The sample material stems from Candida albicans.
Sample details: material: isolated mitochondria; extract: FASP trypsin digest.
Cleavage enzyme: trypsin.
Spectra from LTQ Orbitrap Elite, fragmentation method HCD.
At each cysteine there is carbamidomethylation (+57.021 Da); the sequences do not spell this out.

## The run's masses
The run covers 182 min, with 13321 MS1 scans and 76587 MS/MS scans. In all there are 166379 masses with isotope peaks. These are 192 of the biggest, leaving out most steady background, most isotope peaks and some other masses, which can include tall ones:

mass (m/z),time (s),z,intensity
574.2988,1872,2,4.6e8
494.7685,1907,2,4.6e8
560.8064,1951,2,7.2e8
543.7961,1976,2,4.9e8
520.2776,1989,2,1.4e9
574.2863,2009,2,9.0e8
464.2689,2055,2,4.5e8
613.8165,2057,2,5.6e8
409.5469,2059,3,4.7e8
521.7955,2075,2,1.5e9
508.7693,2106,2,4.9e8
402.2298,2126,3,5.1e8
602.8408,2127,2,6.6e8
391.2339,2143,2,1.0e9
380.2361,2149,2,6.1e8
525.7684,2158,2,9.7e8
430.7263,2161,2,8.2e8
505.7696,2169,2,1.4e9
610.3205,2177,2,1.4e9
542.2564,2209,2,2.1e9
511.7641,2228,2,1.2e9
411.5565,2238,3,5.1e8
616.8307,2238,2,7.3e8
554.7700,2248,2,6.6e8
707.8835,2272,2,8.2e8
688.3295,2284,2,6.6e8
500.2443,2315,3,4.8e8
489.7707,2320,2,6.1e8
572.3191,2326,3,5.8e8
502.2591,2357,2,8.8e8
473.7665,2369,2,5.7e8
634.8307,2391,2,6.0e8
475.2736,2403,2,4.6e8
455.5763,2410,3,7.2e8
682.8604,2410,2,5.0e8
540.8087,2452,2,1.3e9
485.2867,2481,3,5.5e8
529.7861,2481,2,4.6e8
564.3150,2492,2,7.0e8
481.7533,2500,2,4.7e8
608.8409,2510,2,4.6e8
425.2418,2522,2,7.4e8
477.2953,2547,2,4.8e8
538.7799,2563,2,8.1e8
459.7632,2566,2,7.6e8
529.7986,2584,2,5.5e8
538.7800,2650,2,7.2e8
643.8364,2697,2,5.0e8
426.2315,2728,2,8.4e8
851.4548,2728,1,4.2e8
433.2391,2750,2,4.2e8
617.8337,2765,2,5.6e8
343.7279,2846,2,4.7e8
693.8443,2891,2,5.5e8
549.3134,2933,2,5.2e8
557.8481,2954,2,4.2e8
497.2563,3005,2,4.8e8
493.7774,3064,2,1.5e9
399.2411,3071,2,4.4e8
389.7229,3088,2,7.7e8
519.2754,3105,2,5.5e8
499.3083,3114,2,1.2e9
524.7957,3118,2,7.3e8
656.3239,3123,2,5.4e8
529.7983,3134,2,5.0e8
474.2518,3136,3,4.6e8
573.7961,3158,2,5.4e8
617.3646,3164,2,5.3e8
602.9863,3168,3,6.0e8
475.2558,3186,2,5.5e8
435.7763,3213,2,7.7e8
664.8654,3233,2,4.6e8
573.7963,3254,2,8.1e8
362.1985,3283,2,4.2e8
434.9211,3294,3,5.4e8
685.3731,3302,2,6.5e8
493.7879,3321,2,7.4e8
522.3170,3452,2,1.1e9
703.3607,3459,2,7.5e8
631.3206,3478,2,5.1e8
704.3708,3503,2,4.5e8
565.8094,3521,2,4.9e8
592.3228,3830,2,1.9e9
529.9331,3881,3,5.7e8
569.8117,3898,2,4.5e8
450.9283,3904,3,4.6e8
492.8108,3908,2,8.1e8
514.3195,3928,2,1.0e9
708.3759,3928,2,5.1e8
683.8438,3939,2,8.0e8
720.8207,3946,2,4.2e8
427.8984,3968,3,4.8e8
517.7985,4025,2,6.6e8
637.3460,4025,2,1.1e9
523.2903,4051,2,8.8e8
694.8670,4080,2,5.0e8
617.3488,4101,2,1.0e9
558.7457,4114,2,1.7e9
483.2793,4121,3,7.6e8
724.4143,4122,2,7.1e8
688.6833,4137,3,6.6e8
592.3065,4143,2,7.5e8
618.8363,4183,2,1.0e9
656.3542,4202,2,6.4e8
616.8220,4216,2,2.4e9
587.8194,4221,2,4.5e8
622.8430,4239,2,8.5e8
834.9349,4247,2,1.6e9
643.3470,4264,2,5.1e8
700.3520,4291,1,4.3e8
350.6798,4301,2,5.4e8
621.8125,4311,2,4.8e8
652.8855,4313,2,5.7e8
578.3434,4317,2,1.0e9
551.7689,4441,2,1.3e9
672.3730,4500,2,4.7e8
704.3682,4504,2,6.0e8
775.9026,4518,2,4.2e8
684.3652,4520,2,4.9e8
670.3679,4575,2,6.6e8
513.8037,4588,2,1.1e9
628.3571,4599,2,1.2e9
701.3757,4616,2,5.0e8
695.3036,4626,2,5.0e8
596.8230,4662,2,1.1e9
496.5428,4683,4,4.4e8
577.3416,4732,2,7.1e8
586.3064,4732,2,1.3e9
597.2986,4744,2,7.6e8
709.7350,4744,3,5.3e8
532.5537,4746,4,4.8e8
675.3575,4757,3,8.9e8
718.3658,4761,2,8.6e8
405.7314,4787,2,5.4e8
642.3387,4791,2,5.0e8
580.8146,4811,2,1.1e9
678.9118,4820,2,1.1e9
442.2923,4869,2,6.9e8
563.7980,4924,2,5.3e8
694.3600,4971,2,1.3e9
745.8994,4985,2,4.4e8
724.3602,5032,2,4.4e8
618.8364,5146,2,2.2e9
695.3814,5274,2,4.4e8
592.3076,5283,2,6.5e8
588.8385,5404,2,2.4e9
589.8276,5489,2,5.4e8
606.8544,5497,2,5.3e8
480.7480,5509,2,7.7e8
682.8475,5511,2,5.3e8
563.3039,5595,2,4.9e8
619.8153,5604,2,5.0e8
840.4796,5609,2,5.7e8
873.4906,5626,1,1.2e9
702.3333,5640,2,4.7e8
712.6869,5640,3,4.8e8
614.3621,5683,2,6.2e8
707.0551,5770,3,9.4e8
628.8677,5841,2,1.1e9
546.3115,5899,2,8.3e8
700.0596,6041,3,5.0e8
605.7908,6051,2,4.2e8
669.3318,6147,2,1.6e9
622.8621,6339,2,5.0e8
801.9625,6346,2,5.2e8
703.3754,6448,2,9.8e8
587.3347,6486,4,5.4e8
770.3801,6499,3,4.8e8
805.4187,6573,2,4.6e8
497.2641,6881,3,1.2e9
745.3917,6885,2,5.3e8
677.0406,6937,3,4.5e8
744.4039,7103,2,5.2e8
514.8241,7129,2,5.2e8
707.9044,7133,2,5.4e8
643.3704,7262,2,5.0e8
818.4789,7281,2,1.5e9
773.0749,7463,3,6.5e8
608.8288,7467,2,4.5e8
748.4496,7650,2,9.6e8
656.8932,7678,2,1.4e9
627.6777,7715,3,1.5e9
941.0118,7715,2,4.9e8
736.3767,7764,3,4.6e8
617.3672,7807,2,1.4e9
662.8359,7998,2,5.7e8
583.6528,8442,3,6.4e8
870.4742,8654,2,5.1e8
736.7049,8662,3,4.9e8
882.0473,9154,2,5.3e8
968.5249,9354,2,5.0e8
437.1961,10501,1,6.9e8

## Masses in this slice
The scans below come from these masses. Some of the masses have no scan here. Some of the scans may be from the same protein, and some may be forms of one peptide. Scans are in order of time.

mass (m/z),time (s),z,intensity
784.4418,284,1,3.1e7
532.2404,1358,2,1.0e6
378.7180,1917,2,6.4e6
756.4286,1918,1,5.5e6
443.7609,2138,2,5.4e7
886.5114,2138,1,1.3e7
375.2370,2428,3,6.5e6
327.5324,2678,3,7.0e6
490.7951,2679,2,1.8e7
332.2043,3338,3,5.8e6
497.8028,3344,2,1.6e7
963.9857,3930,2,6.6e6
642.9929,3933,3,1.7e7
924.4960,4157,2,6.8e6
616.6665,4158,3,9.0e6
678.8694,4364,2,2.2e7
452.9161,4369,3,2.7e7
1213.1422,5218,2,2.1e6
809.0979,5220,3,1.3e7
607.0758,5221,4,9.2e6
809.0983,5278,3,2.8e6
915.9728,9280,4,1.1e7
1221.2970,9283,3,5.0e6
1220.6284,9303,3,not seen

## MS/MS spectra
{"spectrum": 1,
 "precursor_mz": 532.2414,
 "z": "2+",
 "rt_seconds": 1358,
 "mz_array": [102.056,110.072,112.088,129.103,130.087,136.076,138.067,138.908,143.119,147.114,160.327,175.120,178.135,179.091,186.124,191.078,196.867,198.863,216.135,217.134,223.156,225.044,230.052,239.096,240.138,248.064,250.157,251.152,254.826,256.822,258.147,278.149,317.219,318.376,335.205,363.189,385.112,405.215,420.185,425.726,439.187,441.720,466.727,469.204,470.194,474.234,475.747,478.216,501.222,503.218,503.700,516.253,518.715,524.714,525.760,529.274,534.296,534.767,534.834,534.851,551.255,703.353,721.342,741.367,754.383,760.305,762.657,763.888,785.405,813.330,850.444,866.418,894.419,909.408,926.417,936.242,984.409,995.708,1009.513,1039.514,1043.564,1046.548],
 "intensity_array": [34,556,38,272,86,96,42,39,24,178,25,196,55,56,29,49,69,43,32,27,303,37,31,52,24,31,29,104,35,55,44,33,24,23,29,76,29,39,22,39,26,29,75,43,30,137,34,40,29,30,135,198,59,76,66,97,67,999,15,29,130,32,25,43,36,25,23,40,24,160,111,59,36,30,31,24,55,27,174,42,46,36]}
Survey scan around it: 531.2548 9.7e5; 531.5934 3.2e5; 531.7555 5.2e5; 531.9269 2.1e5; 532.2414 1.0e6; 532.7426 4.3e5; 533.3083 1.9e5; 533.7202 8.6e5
Ion assignments:
110.07  imm(H)
223.16  a2
129.10  y1-H2O
147.11  y1
813.33  y7
251.15  b2
136.08  imm(Y)
130.09  y1-NH3
363.19  y3
258.15  y2-H2O
478.22  y4
102.06  imm(E)
926.42  y8
Candidate sequences:
1. HIGYDDSEK (very strong)
From: S-adenosylmethionine synthase (sam2, G1UAC4)

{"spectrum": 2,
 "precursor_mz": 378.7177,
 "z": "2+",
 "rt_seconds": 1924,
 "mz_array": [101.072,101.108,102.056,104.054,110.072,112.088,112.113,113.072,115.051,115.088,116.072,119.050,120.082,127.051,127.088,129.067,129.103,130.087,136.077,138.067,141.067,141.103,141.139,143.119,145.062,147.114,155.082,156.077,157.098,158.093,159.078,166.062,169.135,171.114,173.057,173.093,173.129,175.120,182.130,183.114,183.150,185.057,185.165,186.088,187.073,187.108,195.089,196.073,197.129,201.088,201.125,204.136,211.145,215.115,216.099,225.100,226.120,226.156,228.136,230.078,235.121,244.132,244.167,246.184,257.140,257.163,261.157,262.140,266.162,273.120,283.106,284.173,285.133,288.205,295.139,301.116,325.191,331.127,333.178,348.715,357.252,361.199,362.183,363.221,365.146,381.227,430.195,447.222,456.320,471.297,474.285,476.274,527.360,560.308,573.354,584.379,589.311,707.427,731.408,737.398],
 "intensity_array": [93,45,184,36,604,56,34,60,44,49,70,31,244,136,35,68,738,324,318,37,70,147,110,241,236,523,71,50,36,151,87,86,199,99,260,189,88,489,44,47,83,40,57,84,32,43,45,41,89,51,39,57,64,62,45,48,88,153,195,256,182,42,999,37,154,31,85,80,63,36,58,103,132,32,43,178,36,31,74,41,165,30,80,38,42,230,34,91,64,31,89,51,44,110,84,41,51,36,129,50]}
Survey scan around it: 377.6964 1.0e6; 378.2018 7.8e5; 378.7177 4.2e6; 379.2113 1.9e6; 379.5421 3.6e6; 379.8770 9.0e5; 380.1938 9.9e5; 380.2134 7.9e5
Ion assignments:
244.17  y2
129.10  y1-H2O
147.11  y1
130.09  y1-NH3
173.06  b2
230.08  b3
145.06  a2
228.14  int. GAV
301.12  b4
357.25  y3
226.16  y2-H2O
186.09  int. GGA
456.32  y4
283.11  b4-H2O
101.11  imm(K)
527.36  y5
584.38  y6
273.12  a4
Candidate sequences:
1. DGGAVIPK (very strong)
From: S-adenosylmethionine synthase (sam2, G1UAC4)

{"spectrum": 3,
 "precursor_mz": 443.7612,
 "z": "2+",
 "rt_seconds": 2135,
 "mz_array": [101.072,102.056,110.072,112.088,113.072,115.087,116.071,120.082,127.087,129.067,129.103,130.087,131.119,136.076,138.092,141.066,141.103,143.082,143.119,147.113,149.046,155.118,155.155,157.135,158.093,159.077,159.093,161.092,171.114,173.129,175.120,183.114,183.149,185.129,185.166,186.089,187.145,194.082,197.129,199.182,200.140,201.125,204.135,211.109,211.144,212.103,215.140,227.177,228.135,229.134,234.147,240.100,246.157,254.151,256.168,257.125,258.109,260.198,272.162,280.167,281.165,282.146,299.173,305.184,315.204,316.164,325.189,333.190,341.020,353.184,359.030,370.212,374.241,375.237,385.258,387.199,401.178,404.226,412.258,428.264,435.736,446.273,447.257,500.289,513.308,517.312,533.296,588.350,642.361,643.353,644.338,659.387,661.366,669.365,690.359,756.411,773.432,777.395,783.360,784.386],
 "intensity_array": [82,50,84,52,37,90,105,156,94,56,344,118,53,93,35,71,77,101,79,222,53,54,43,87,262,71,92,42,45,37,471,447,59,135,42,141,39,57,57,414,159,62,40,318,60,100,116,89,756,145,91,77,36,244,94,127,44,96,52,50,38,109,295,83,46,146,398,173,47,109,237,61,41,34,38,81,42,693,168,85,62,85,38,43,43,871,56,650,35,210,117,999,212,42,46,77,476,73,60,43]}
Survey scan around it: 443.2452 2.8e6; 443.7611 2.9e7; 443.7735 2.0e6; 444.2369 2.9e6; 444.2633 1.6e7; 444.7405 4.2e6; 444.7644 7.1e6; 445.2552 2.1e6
Ion assignments:
659.39  y7
517.31  y5
228.14  b2
404.23  y4
588.35  y6
773.43  y8
175.12  y1
211.11  b2-NH3
299.17  b3
158.09  y1-NH3
254.15  int. LAS-H2O
333.19  y3
200.14  a2
316.16  y3-NH3
186.09  int. NA
185.13  int. AL
257.13  int. NAA
353.18  b4-NH3
282.15  b3-NH3
143.08  int. AA
256.17  int. AAL
115.09  int. AA-CO
157.14  int. AL-CO
387.20  y4-NH3
756.41  y8-NH3
141.07  int. AS-H2O
159.08  int. AS
370.21  b4
112.09  imm(R-NH3)
272.16  int. LAS
500.29  y5-NH3
281.17  b3-H2O
246.16  y2
642.36  y7-NH3
Candidate sequences:
1. LNAALASAR (very strong)
From: S-adenosylmethionine synthase (sam2, G1UAC4)

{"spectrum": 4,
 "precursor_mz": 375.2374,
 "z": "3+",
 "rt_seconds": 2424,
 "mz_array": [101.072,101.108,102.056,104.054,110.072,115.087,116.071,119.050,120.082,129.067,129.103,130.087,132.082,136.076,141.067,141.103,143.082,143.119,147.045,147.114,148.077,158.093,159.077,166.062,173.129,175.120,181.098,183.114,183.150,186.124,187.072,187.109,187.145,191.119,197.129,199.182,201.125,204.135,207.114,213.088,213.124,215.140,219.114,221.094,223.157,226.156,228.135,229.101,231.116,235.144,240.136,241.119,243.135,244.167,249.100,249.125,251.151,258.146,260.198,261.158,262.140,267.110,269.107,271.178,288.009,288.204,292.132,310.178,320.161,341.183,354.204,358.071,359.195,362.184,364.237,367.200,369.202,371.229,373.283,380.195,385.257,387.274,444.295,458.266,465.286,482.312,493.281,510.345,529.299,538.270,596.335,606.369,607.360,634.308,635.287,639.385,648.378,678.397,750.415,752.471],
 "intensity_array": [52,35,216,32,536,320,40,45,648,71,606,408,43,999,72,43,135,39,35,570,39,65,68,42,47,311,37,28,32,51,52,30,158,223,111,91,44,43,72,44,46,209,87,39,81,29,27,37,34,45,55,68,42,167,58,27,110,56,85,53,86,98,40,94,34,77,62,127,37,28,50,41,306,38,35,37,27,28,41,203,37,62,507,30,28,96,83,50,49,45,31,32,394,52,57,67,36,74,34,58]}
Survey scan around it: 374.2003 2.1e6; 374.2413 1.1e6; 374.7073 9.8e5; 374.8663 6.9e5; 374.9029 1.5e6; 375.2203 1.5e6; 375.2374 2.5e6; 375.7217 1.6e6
Ion assignments:
129.10  y1-H2O
147.11  y1
110.07  imm(H)
130.09  y1-NH3
102.06  imm(E)
380.20  int. IEH
187.15  y3^2
260.20  y2
493.28  int. IIEH
241.12  b2-NH3
639.39  y5
752.47  y6
258.15  b2
240.14  b2-H2O
510.35  y4
354.20  b3-NH3
373.28  y3
362.18  int. IEH-H2O
367.20  b6-NH3^2
101.11  a1
364.24  int. HII
750.42  b6
596.34  b5-NH3
371.23  b3
Candidate sequences:
1. KEIIEHIIK picked at isotope +1 (very strong)
From: S-adenosylmethionine synthase (sam2, G1UAC4)

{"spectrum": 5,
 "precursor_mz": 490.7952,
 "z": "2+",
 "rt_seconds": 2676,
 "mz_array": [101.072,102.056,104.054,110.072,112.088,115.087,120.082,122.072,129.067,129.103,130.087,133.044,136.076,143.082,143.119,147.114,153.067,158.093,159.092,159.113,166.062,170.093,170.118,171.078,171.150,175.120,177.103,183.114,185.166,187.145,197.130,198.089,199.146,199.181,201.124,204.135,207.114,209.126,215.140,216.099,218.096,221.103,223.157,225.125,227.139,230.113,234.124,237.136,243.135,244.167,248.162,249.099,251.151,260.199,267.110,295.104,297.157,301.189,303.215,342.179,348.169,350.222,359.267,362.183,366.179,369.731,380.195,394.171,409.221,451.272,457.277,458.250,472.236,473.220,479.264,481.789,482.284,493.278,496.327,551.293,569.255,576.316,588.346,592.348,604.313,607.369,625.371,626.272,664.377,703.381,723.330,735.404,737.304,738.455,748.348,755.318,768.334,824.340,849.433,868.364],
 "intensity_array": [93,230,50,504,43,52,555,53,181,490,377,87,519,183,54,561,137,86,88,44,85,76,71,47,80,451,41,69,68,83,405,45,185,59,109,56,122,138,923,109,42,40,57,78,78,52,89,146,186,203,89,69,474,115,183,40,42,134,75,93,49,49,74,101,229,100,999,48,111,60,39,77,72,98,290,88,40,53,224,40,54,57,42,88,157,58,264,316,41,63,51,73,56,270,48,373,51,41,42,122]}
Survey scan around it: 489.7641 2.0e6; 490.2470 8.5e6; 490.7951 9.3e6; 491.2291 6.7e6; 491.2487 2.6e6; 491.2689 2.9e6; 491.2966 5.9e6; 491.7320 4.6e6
Ion assignments:
380.20  int. IEH
215.14  a2
147.11  y1
110.07  imm(H)
129.10  y1-H2O
130.09  y1-NH3
479.26  int. IEHV
738.46  y6
625.37  y5
102.06  a1
366.18  int. EHV
496.33  y4
243.14  b2
604.31  b5-H2O
260.20  y2
362.18  int. IEH-H2O
369.73  y6^2
481.79  parent-H2O^2
225.13  b2-H2O
359.27  y3
703.38  b6-H2O
493.28  int. IIEH
348.17  int. EHV-H2O
350.22  int. HVI
482.28  parent-NH3^2
Candidate sequences:
1. EIIEHVIK (very strong)
From: a variant or close relative of S-adenosylmethionine synthase (sam2, G1UAC4)

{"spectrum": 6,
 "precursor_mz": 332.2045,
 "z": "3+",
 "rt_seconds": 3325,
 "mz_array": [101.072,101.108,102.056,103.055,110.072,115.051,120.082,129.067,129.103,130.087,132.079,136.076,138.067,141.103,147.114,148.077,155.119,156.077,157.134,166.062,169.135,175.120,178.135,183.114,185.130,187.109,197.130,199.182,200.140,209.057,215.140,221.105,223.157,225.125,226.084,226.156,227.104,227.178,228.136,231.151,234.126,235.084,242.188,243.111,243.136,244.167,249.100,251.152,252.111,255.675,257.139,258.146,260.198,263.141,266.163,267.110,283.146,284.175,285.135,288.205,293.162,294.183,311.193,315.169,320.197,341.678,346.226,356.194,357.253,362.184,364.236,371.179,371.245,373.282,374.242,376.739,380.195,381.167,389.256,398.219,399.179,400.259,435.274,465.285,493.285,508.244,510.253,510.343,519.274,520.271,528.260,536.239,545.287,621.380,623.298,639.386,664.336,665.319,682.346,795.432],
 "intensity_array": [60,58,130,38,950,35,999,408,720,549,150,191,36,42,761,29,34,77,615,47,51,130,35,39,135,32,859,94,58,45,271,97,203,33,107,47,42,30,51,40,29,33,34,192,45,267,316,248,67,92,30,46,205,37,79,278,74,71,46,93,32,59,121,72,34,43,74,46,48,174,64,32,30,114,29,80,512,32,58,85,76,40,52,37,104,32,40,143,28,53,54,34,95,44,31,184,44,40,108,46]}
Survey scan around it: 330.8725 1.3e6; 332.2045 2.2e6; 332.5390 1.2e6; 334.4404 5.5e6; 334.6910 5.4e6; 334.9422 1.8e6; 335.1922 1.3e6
Ion assignments:
110.07  imm(H)
147.11  y1
129.10  y1-H2O
130.09  y1-NH3
380.20  int. IEH
215.14  a2
260.20  y2
639.39  y5
362.18  int. IEH-H2O
510.34  y4
102.06  a1
311.19  y5-H2O^2
373.28  y3
255.68  y4^2
376.74  y6^2
364.24  int. HII
101.11  imm(K)
243.14  b2
621.38  y5-H2O
242.19  y2-H2O
320.20  y5^2
225.13  b2-H2O
Candidate sequences:
1. EIIEHIIK (very strong)
From: S-adenosylmethionine synthase (sam2, G1UAC4)

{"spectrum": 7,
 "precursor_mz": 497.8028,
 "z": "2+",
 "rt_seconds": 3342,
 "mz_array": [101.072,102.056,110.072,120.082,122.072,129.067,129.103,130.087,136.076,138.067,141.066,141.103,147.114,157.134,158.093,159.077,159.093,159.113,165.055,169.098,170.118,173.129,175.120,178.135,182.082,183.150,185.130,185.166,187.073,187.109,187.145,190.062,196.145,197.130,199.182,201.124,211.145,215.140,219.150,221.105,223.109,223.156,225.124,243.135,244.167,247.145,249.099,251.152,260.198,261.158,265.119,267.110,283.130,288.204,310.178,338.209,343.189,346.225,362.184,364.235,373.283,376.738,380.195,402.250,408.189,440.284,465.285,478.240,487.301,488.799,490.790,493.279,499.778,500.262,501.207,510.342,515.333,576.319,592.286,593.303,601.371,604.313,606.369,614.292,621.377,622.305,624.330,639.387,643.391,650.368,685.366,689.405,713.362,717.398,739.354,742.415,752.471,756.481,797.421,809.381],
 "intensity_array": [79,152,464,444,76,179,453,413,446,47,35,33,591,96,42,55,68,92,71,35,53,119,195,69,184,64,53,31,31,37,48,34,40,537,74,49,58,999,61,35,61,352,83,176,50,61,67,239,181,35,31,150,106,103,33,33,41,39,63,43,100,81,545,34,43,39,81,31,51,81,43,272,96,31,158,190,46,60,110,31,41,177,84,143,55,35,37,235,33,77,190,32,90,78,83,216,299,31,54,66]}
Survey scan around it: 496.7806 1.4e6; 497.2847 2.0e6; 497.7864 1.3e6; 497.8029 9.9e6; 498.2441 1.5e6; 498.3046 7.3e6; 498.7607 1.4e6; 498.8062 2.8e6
The same neutral mass as scan 6, in a different charge state and at about the same time. Recurring here: scan 6's b2, y1, y2, y3, y4, y5 and y6^2.
Ion assignments:
215.14  a2
147.11  y1
380.20  int. IEH
110.07  imm(H)
129.10  y1-H2O
130.09  y1-NH3
752.47  y6
493.28  int. IIEH
639.39  y5
510.34  y4
260.20  y2
604.31  b5-H2O
243.14  b2
102.06  a1
373.28  y3
225.12  b2-H2O
488.80  parent-H2O^2
376.74  y6^2
717.40  b6-H2O
362.18  int. IEH-H2O
621.38  y5-H2O
364.24  int. HII
338.21  b3-H2O
Candidate sequences:
1. EIIEHIIK (very strong)
From: S-adenosylmethionine synthase (sam2, G1UAC4)

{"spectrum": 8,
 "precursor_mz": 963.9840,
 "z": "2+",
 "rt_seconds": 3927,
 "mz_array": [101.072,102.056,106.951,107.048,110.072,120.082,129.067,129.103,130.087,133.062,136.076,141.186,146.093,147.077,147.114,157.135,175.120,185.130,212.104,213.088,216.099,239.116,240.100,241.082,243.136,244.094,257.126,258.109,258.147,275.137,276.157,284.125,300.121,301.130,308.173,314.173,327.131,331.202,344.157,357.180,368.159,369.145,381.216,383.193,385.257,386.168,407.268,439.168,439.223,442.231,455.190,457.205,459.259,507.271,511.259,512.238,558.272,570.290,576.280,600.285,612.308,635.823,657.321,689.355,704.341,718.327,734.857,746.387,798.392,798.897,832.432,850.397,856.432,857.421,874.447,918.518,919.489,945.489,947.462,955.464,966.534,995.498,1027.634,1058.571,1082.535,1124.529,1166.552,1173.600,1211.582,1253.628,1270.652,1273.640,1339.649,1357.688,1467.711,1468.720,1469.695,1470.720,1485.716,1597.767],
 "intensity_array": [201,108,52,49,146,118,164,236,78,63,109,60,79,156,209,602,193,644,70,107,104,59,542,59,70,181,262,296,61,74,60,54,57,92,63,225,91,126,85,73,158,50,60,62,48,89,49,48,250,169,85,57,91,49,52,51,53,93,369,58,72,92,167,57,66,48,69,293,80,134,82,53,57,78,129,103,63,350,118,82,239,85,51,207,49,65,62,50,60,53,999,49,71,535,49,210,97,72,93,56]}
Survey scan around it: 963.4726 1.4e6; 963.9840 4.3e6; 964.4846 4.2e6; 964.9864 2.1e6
Ion assignments:
1270.65  y11
185.13  b2
157.14  a2
240.10  int. EQ-H2O
1357.69  y12
576.28  y4
945.49  y8
258.11  int. EQ
746.39  y6
257.13  int. QQ
439.22  y3
129.10  y1-H2O
314.17  b3
1468.72  y13-NH3
147.11  y1
1058.57  y9
101.07  imm(Q)
442.23  b4
657.32  b6
368.16  int. EQQ-H2O
110.07  imm(H)
798.90  y14-NH3^2
874.45  y7
136.08  imm(Y)
102.06  imm(E)
213.09  int. PD
216.10  int. QS
570.29  b5
635.82  y11^2
301.13  int. HY
386.17  int. EQQ
344.16  int. QQS
955.46  parent-NH3^2
798.39  y14-H2O^2
857.42  y7-NH3
130.09  y1-NH3
243.14  int. IE
734.86  y13-NH3^2
308.17  int. GLH
258.15  y2-H2O
276.16  y2
689.36  y5
300.12  int. SPD
856.43  y7-H2O
1253.63  y11-NH3
558.27  y4-H2O
1173.60  y10
1467.71  y13-H2O
Candidate sequences:
1. AIEQQSPDIAQGLHYEK (very strong)
From: S-adenosylmethionine synthase (sam2, G1UAC4)

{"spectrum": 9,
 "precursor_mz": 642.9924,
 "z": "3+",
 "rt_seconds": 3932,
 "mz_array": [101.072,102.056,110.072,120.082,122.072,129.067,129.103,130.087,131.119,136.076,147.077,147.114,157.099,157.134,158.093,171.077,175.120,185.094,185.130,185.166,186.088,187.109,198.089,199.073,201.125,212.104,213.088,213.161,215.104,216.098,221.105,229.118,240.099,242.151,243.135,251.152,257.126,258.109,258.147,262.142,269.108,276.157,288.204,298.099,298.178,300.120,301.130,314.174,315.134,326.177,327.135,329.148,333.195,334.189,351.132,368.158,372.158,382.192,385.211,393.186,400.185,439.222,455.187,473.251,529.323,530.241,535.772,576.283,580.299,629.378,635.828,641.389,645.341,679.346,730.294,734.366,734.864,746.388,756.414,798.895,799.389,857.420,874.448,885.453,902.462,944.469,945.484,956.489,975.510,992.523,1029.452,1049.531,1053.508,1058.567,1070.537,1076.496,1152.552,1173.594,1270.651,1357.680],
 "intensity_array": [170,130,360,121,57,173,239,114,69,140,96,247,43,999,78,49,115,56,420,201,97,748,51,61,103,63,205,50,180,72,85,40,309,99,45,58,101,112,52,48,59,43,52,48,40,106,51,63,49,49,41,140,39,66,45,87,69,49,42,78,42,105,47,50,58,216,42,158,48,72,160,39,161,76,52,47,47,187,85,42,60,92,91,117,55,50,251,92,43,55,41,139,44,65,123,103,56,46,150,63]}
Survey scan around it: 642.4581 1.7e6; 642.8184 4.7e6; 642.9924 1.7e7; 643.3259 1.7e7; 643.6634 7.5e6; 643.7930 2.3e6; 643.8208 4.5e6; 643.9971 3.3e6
Same neutral mass as scan 8, in a different charge state and at about the same time. Shared peaks include that scan's y6, y7, y8, y9, y10, y11, y11^2 and y12.
Ion assignments:
157.13  a2
185.13  b2
110.07  imm(H)
945.48  y8
147.11  y1
129.10  y1-H2O
746.39  y6
101.07  imm(Q)
635.83  y11^2
576.28  y4
1270.65  y11
136.08  imm(Y)
102.06  imm(E)
130.09  y1-NH3
300.12  int. SPD
439.22  y3
257.13  int. AQG
857.42  y7-NH3
874.45  y7
679.35  y12^2
1058.57  y9
314.17  b3
1357.68  y12
258.15  y2-H2O
473.25  y8^2
734.86  y13-NH3^2
734.37  y13-H2O^2
1173.59  y10
276.16  y2
798.90  y14-NH3^2
Candidate sequences:
1. AIEQQSPDIAQGLHYEK (very strong)
From: S-adenosylmethionine synthase (sam2, G1UAC4)

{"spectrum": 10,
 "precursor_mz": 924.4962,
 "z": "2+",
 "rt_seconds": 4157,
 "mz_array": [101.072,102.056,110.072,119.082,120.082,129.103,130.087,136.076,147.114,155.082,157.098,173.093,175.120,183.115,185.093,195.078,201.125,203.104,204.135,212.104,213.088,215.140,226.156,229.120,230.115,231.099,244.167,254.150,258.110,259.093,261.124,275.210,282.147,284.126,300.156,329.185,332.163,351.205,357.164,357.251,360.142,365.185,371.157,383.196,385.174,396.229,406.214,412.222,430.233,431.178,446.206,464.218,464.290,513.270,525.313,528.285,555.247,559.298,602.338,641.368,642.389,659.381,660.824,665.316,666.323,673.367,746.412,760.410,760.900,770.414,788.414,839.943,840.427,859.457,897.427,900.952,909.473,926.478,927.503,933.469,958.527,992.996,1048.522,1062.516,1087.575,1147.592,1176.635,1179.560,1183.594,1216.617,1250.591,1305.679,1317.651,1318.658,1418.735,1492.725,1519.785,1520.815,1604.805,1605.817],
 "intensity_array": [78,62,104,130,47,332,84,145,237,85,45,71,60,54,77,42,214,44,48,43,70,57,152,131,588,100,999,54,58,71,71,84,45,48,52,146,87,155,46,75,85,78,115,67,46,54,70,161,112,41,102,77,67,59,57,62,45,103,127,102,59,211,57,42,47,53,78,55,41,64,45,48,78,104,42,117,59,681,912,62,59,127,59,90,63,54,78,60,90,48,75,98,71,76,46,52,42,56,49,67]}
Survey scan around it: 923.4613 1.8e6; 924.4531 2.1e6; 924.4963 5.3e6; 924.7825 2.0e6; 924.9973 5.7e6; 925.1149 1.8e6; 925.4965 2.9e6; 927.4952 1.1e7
Relative to scan 2, the neutral mass is about 1091.56 Da heavier. The peaks in common include scan 2's y1, y2 and y3.
Ion assignments:
244.17  y2
230.12  b2
129.10  y1-H2O
147.11  y1
412.22  b4-H2O
226.16  y2-H2O
329.19  b3
136.08  imm(Y)
430.23  b4
1305.68  y12
130.09  y1-NH3
101.07  imm(Q)
1176.64  y11
357.25  y3
213.09  b2-NH3
1605.82  b15+i
102.06  imm(E)
525.31  b5-H2O
760.41  y14^2
1604.81  b15
212.10  b2-H2O
Candidate sequences:
1. TQVTIEYEKDGGAVIPK (very strong)
From: S-adenosylmethionine synthase (sam2, G1UAC4)
Probable co-eluting peptide: EVATEEQPSPSADITEEVAEPTADKK [z=3] - b2 229.12, y2 275.21, b3 300.16, y7 788.41, y8 859.46, y9 958.53, y10 1087.58, y11 1216.62

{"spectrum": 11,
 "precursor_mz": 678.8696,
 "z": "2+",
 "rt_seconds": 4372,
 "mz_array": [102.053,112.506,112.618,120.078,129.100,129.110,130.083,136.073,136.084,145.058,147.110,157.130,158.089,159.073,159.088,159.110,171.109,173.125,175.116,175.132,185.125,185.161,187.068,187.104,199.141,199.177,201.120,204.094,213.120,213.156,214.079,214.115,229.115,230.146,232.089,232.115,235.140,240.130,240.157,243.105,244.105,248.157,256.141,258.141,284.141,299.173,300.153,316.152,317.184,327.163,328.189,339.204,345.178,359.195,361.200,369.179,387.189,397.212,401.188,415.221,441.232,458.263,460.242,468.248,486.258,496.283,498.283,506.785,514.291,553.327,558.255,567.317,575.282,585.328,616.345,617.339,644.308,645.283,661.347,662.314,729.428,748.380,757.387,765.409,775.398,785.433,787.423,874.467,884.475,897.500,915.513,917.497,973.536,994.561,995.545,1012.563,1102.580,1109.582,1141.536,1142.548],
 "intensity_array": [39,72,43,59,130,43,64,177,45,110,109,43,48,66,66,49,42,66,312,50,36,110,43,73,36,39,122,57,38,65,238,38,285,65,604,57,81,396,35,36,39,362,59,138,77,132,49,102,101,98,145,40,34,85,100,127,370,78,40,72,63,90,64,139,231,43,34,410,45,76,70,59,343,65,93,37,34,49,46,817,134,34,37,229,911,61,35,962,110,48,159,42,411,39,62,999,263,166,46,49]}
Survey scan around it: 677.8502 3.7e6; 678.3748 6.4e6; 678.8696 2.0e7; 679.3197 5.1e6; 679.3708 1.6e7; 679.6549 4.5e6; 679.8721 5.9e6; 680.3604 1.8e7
Ion assignments:
1012.56  y8
506.79  y8^2
765.41  int. PWLRPD
1109.58  b10
915.51  y7
729.43  y6
317.18  a4
616.35  y5
458.26  y7^2
553.33  int. PWLR
460.24  y4
995.55  y8-NH3
897.50  b8
994.56  b9
345.18  b4
Candidate sequences:
1. SGSLPWLRPDTK (very strong)
From: S-adenosylmethionine synthase (sam2, G1UAC4)

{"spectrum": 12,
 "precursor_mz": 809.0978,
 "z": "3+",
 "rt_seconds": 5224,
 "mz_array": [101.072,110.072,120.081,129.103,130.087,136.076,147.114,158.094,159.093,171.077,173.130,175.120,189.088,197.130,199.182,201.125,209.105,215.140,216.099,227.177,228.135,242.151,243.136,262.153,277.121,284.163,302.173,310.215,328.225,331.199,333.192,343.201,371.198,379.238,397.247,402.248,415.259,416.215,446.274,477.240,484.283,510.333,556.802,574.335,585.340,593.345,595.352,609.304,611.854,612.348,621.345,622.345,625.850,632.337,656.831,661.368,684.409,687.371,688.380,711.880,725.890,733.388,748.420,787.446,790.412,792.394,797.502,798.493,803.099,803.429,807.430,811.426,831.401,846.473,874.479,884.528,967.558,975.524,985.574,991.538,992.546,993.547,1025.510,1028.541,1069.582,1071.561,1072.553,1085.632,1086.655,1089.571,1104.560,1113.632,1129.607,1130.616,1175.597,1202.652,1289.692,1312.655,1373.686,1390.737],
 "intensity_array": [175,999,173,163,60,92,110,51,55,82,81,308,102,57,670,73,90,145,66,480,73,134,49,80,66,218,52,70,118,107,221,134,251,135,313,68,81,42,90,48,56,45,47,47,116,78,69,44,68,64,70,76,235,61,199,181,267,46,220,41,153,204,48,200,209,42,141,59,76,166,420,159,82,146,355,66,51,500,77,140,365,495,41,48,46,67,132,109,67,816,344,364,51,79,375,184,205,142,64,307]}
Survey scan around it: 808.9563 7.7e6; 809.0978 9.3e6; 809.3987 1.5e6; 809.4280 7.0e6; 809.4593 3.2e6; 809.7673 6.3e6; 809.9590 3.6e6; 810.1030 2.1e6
Ion assignments:
110.07  imm(H)
975.52  y8
1175.60  y10
1113.63  b10
1104.56  y9
175.12  y1
684.41  b6
625.85  b11^2
284.16  int. IST-H2O
790.41  b14^2
733.39  y6
656.83  y11^2
661.37  b12^2
101.07  imm(Q)
120.08  b2-NH3^2
803.43  parent-NH3^3
725.89  b13^2
846.47  y7
1312.66  y11
585.34  b5
1085.63  a10
985.57  b9
803.10  parent-H2O^3
402.25  y3
884.53  b8
632.34  y5
484.28  b9-H2O^2
302.17  int. IST
967.56  b9-H2O
158.09  y1-NH3
Candidate sequences:
1. RVDTIVISTQHAEEITTENLR (very strong)
From: S-adenosylmethionine synthase (sam2, G1UAC4)

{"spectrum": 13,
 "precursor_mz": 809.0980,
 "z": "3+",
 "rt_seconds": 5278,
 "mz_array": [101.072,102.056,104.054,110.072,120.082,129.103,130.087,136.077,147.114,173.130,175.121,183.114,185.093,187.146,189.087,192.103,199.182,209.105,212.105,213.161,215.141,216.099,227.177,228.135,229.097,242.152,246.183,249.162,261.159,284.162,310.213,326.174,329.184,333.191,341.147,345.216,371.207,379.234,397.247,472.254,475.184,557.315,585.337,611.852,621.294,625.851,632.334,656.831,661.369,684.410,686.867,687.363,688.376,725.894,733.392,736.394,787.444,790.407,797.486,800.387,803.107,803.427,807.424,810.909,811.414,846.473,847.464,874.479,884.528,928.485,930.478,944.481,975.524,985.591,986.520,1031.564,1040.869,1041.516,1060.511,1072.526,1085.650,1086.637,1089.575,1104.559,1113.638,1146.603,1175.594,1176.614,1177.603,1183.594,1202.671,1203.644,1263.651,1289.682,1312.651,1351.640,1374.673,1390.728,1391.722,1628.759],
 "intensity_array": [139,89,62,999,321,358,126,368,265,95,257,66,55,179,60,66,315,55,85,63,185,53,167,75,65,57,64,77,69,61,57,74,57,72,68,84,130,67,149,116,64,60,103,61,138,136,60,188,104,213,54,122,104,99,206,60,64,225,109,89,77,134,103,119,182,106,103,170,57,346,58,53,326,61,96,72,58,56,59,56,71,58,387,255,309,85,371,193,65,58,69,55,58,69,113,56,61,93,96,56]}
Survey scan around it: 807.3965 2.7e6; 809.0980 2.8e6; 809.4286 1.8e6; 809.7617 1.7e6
The same precursor as scan 12. Shared peaks include that scan's y5, y6, y7, y8, y9, y10, y11 and y11^2.
Ion assignments:
110.07  imm(H)
1175.59  y10
975.52  y8
120.08  b2-NH3^2
1113.64  b10
175.12  y1
1104.56  y9
790.41  b14^2
684.41  b6
733.39  y6
656.83  y11^2
101.07  imm(Q)
625.85  b11^2
803.43  parent-NH3^3
371.21  b3
472.25  b4
1312.65  y11
797.49  b7
846.47  y7
661.37  b12^2
585.34  b5
725.89  b13^2
102.06  imm(E)
803.11  parent-H2O^3
985.59  b9
284.16  b5-H2O^2
632.33  y5
557.32  b10^2
884.53  b8
1628.76  y14
Candidate sequences:
1. RVDTIVISTQHAEEITTENLR (very strong)
From: S-adenosylmethionine synthase (sam2, G1UAC4)

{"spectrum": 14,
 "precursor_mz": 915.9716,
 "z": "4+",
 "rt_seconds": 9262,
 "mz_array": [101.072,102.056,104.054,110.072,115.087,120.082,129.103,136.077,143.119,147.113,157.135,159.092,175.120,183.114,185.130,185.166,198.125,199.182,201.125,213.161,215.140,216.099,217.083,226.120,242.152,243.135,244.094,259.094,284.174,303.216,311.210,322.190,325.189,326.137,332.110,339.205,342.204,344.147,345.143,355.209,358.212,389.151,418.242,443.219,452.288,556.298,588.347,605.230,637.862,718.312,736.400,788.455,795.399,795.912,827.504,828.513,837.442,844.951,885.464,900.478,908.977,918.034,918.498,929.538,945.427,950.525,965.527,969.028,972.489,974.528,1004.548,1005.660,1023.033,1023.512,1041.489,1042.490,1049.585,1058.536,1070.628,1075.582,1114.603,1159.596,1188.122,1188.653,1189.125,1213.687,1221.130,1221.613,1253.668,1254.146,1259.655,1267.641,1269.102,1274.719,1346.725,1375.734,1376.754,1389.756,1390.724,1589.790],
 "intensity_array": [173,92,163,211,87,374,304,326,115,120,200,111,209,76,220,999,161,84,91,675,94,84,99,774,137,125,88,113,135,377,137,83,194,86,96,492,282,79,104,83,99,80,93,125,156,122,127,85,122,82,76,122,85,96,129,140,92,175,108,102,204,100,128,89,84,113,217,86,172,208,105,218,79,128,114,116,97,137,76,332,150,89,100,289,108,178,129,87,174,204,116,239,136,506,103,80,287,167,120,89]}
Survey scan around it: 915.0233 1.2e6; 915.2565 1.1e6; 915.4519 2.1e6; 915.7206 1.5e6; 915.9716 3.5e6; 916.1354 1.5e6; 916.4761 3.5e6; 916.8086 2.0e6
Ion assignments:
120.08  imm(F)
136.08  imm(Y)
129.10  y1-H2O
185.13  b2
1005.66  y9
110.07  imm(H)
157.14  a2
1253.67  y22^2
101.07  imm(Q)
104.05  imm(M)
1114.60  y20^2
284.17  y2
918.50  y16^2
443.22  b4
556.30  b5
147.11  y1
1042.49  b11+i
1041.49  b11
1004.55  y18^2
1188.12  y21^2
102.06  imm(E)
969.03  y17^2
355.21  y3
Candidate sequences:
1. ALEELGAGDQGIMFGYATDETDEKLPLTILLAHK picked at isotope +1 (strong)
From: S-adenosylmethionine synthase (sam2, G1UAC4)

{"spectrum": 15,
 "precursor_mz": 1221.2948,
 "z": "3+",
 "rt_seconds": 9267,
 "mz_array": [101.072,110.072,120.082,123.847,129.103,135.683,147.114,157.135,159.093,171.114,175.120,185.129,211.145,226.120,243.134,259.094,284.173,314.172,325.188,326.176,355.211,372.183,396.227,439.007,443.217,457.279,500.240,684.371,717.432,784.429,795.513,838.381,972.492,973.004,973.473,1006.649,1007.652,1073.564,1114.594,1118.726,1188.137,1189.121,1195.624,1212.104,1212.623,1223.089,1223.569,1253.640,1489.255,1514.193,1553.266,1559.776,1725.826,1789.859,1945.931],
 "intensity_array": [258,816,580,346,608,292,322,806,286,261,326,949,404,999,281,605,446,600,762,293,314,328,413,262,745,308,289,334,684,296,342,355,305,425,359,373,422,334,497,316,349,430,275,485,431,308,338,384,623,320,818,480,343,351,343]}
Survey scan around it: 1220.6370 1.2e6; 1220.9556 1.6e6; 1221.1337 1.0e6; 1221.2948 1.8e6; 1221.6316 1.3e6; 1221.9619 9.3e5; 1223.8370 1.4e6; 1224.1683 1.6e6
Ion assignments:
185.13  b2
1553.27  y29^2
110.07  imm(H)
157.14  a2
443.22  b4
1489.26  y27^2
129.10  y1-H2O
314.17  b3
120.08  imm(F)
1114.59  y20^2
284.17  y2
1253.64  y22^2
1188.14  y21^2
795.51  y7
147.11  y1
1118.73  y10
355.21  y3
Candidate sequences:
1. ALEELGAGDQ[+0.9840]GIMFGYATDETDEKLPLTILLAHK picked at isotope +1 (moderate)
2. ALEELGAGDQGIMFGYATDETDEKLPLTILLAHK picked at isotope +2 (very weak)
The extra dalton could be deamidation or an isotope peak.
From: S-adenosylmethionine synthase (sam2, G1UAC4)

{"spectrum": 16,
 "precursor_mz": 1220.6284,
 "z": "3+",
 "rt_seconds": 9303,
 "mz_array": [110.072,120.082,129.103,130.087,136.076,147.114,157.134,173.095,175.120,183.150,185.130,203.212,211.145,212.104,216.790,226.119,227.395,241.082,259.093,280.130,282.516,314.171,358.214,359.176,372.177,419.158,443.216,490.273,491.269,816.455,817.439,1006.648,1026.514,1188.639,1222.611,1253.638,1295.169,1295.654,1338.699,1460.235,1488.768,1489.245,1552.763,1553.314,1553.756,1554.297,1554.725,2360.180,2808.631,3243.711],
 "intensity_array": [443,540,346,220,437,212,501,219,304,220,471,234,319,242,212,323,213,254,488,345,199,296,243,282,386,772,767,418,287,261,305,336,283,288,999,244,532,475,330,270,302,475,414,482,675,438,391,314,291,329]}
Ion assignments:
443.22  b4
120.08  imm(F)
157.13  a2
185.13  b2
110.07  imm(H)
136.08  imm(Y)
1552.76  y29^2
372.18  int. LEE
129.10  y1-H2O
1338.70  y24^2
1488.77  y27^2
314.17  b3
1460.24  y26^2
1253.64  y22^2
130.09  y1-NH3
147.11  y1
Candidate sequences:
1. ALEELGAGDQGIMFGYATDETDEKLPLTILLAHK (strong)
From: S-adenosylmethionine synthase (sam2, G1UAC4)

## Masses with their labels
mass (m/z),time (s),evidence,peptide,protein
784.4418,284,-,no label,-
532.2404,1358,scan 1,HIGYDDSEK,sam2
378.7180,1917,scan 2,DGGAVIPK,sam2
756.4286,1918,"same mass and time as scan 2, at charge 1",DGGAVIPK,sam2
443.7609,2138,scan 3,LNAALASAR,sam2
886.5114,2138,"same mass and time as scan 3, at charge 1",LNAALASAR,sam2
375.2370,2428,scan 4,KEIIEHIIK picked at isotope +1,sam2
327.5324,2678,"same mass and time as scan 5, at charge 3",EIIEHVIK,a variant or close relative of sam2
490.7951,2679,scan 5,EIIEHVIK,a variant or close relative of sam2
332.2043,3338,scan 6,EIIEHIIK,sam2
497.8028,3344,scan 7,EIIEHIIK,sam2
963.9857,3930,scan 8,AIEQQSPDIAQGLHYEK,sam2
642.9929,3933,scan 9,AIEQQSPDIAQGLHYEK,sam2
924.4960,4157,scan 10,TQVTIEYEKDGGAVIPK,sam2
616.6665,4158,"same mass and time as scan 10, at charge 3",TQVTIEYEKDGGAVIPK,sam2
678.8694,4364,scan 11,SGSLPWLRPDTK,sam2
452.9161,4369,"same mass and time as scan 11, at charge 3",SGSLPWLRPDTK,sam2
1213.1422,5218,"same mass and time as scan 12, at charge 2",RVDTIVISTQHAEEITTENLR,sam2
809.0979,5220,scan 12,RVDTIVISTQHAEEITTENLR,sam2
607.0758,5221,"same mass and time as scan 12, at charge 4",RVDTIVISTQHAEEITTENLR,sam2
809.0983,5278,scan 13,RVDTIVISTQHAEEITTENLR,sam2
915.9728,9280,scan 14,ALEELGAGDQGIMFGYATDETDEKLPLTILLAHK picked at isotope +1,sam2
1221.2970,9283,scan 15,ALEELGAGDQ[+0.9840]GIMFGYATDETDEKLPLTILLAHK picked at isotope +1 (uncertain),sam2
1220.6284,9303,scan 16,ALEELGAGDQGIMFGYATDETDEKLPLTILLAHK,sam2

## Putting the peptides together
- Scans 1, 2, 3, 4, 5, 6, 7, 8, 9, 10, 11, 12, 13, 14, 15 and 16: 11 peptides of S-adenosylmethionine synthase (sam2, G1UAC4) or of its close relatives.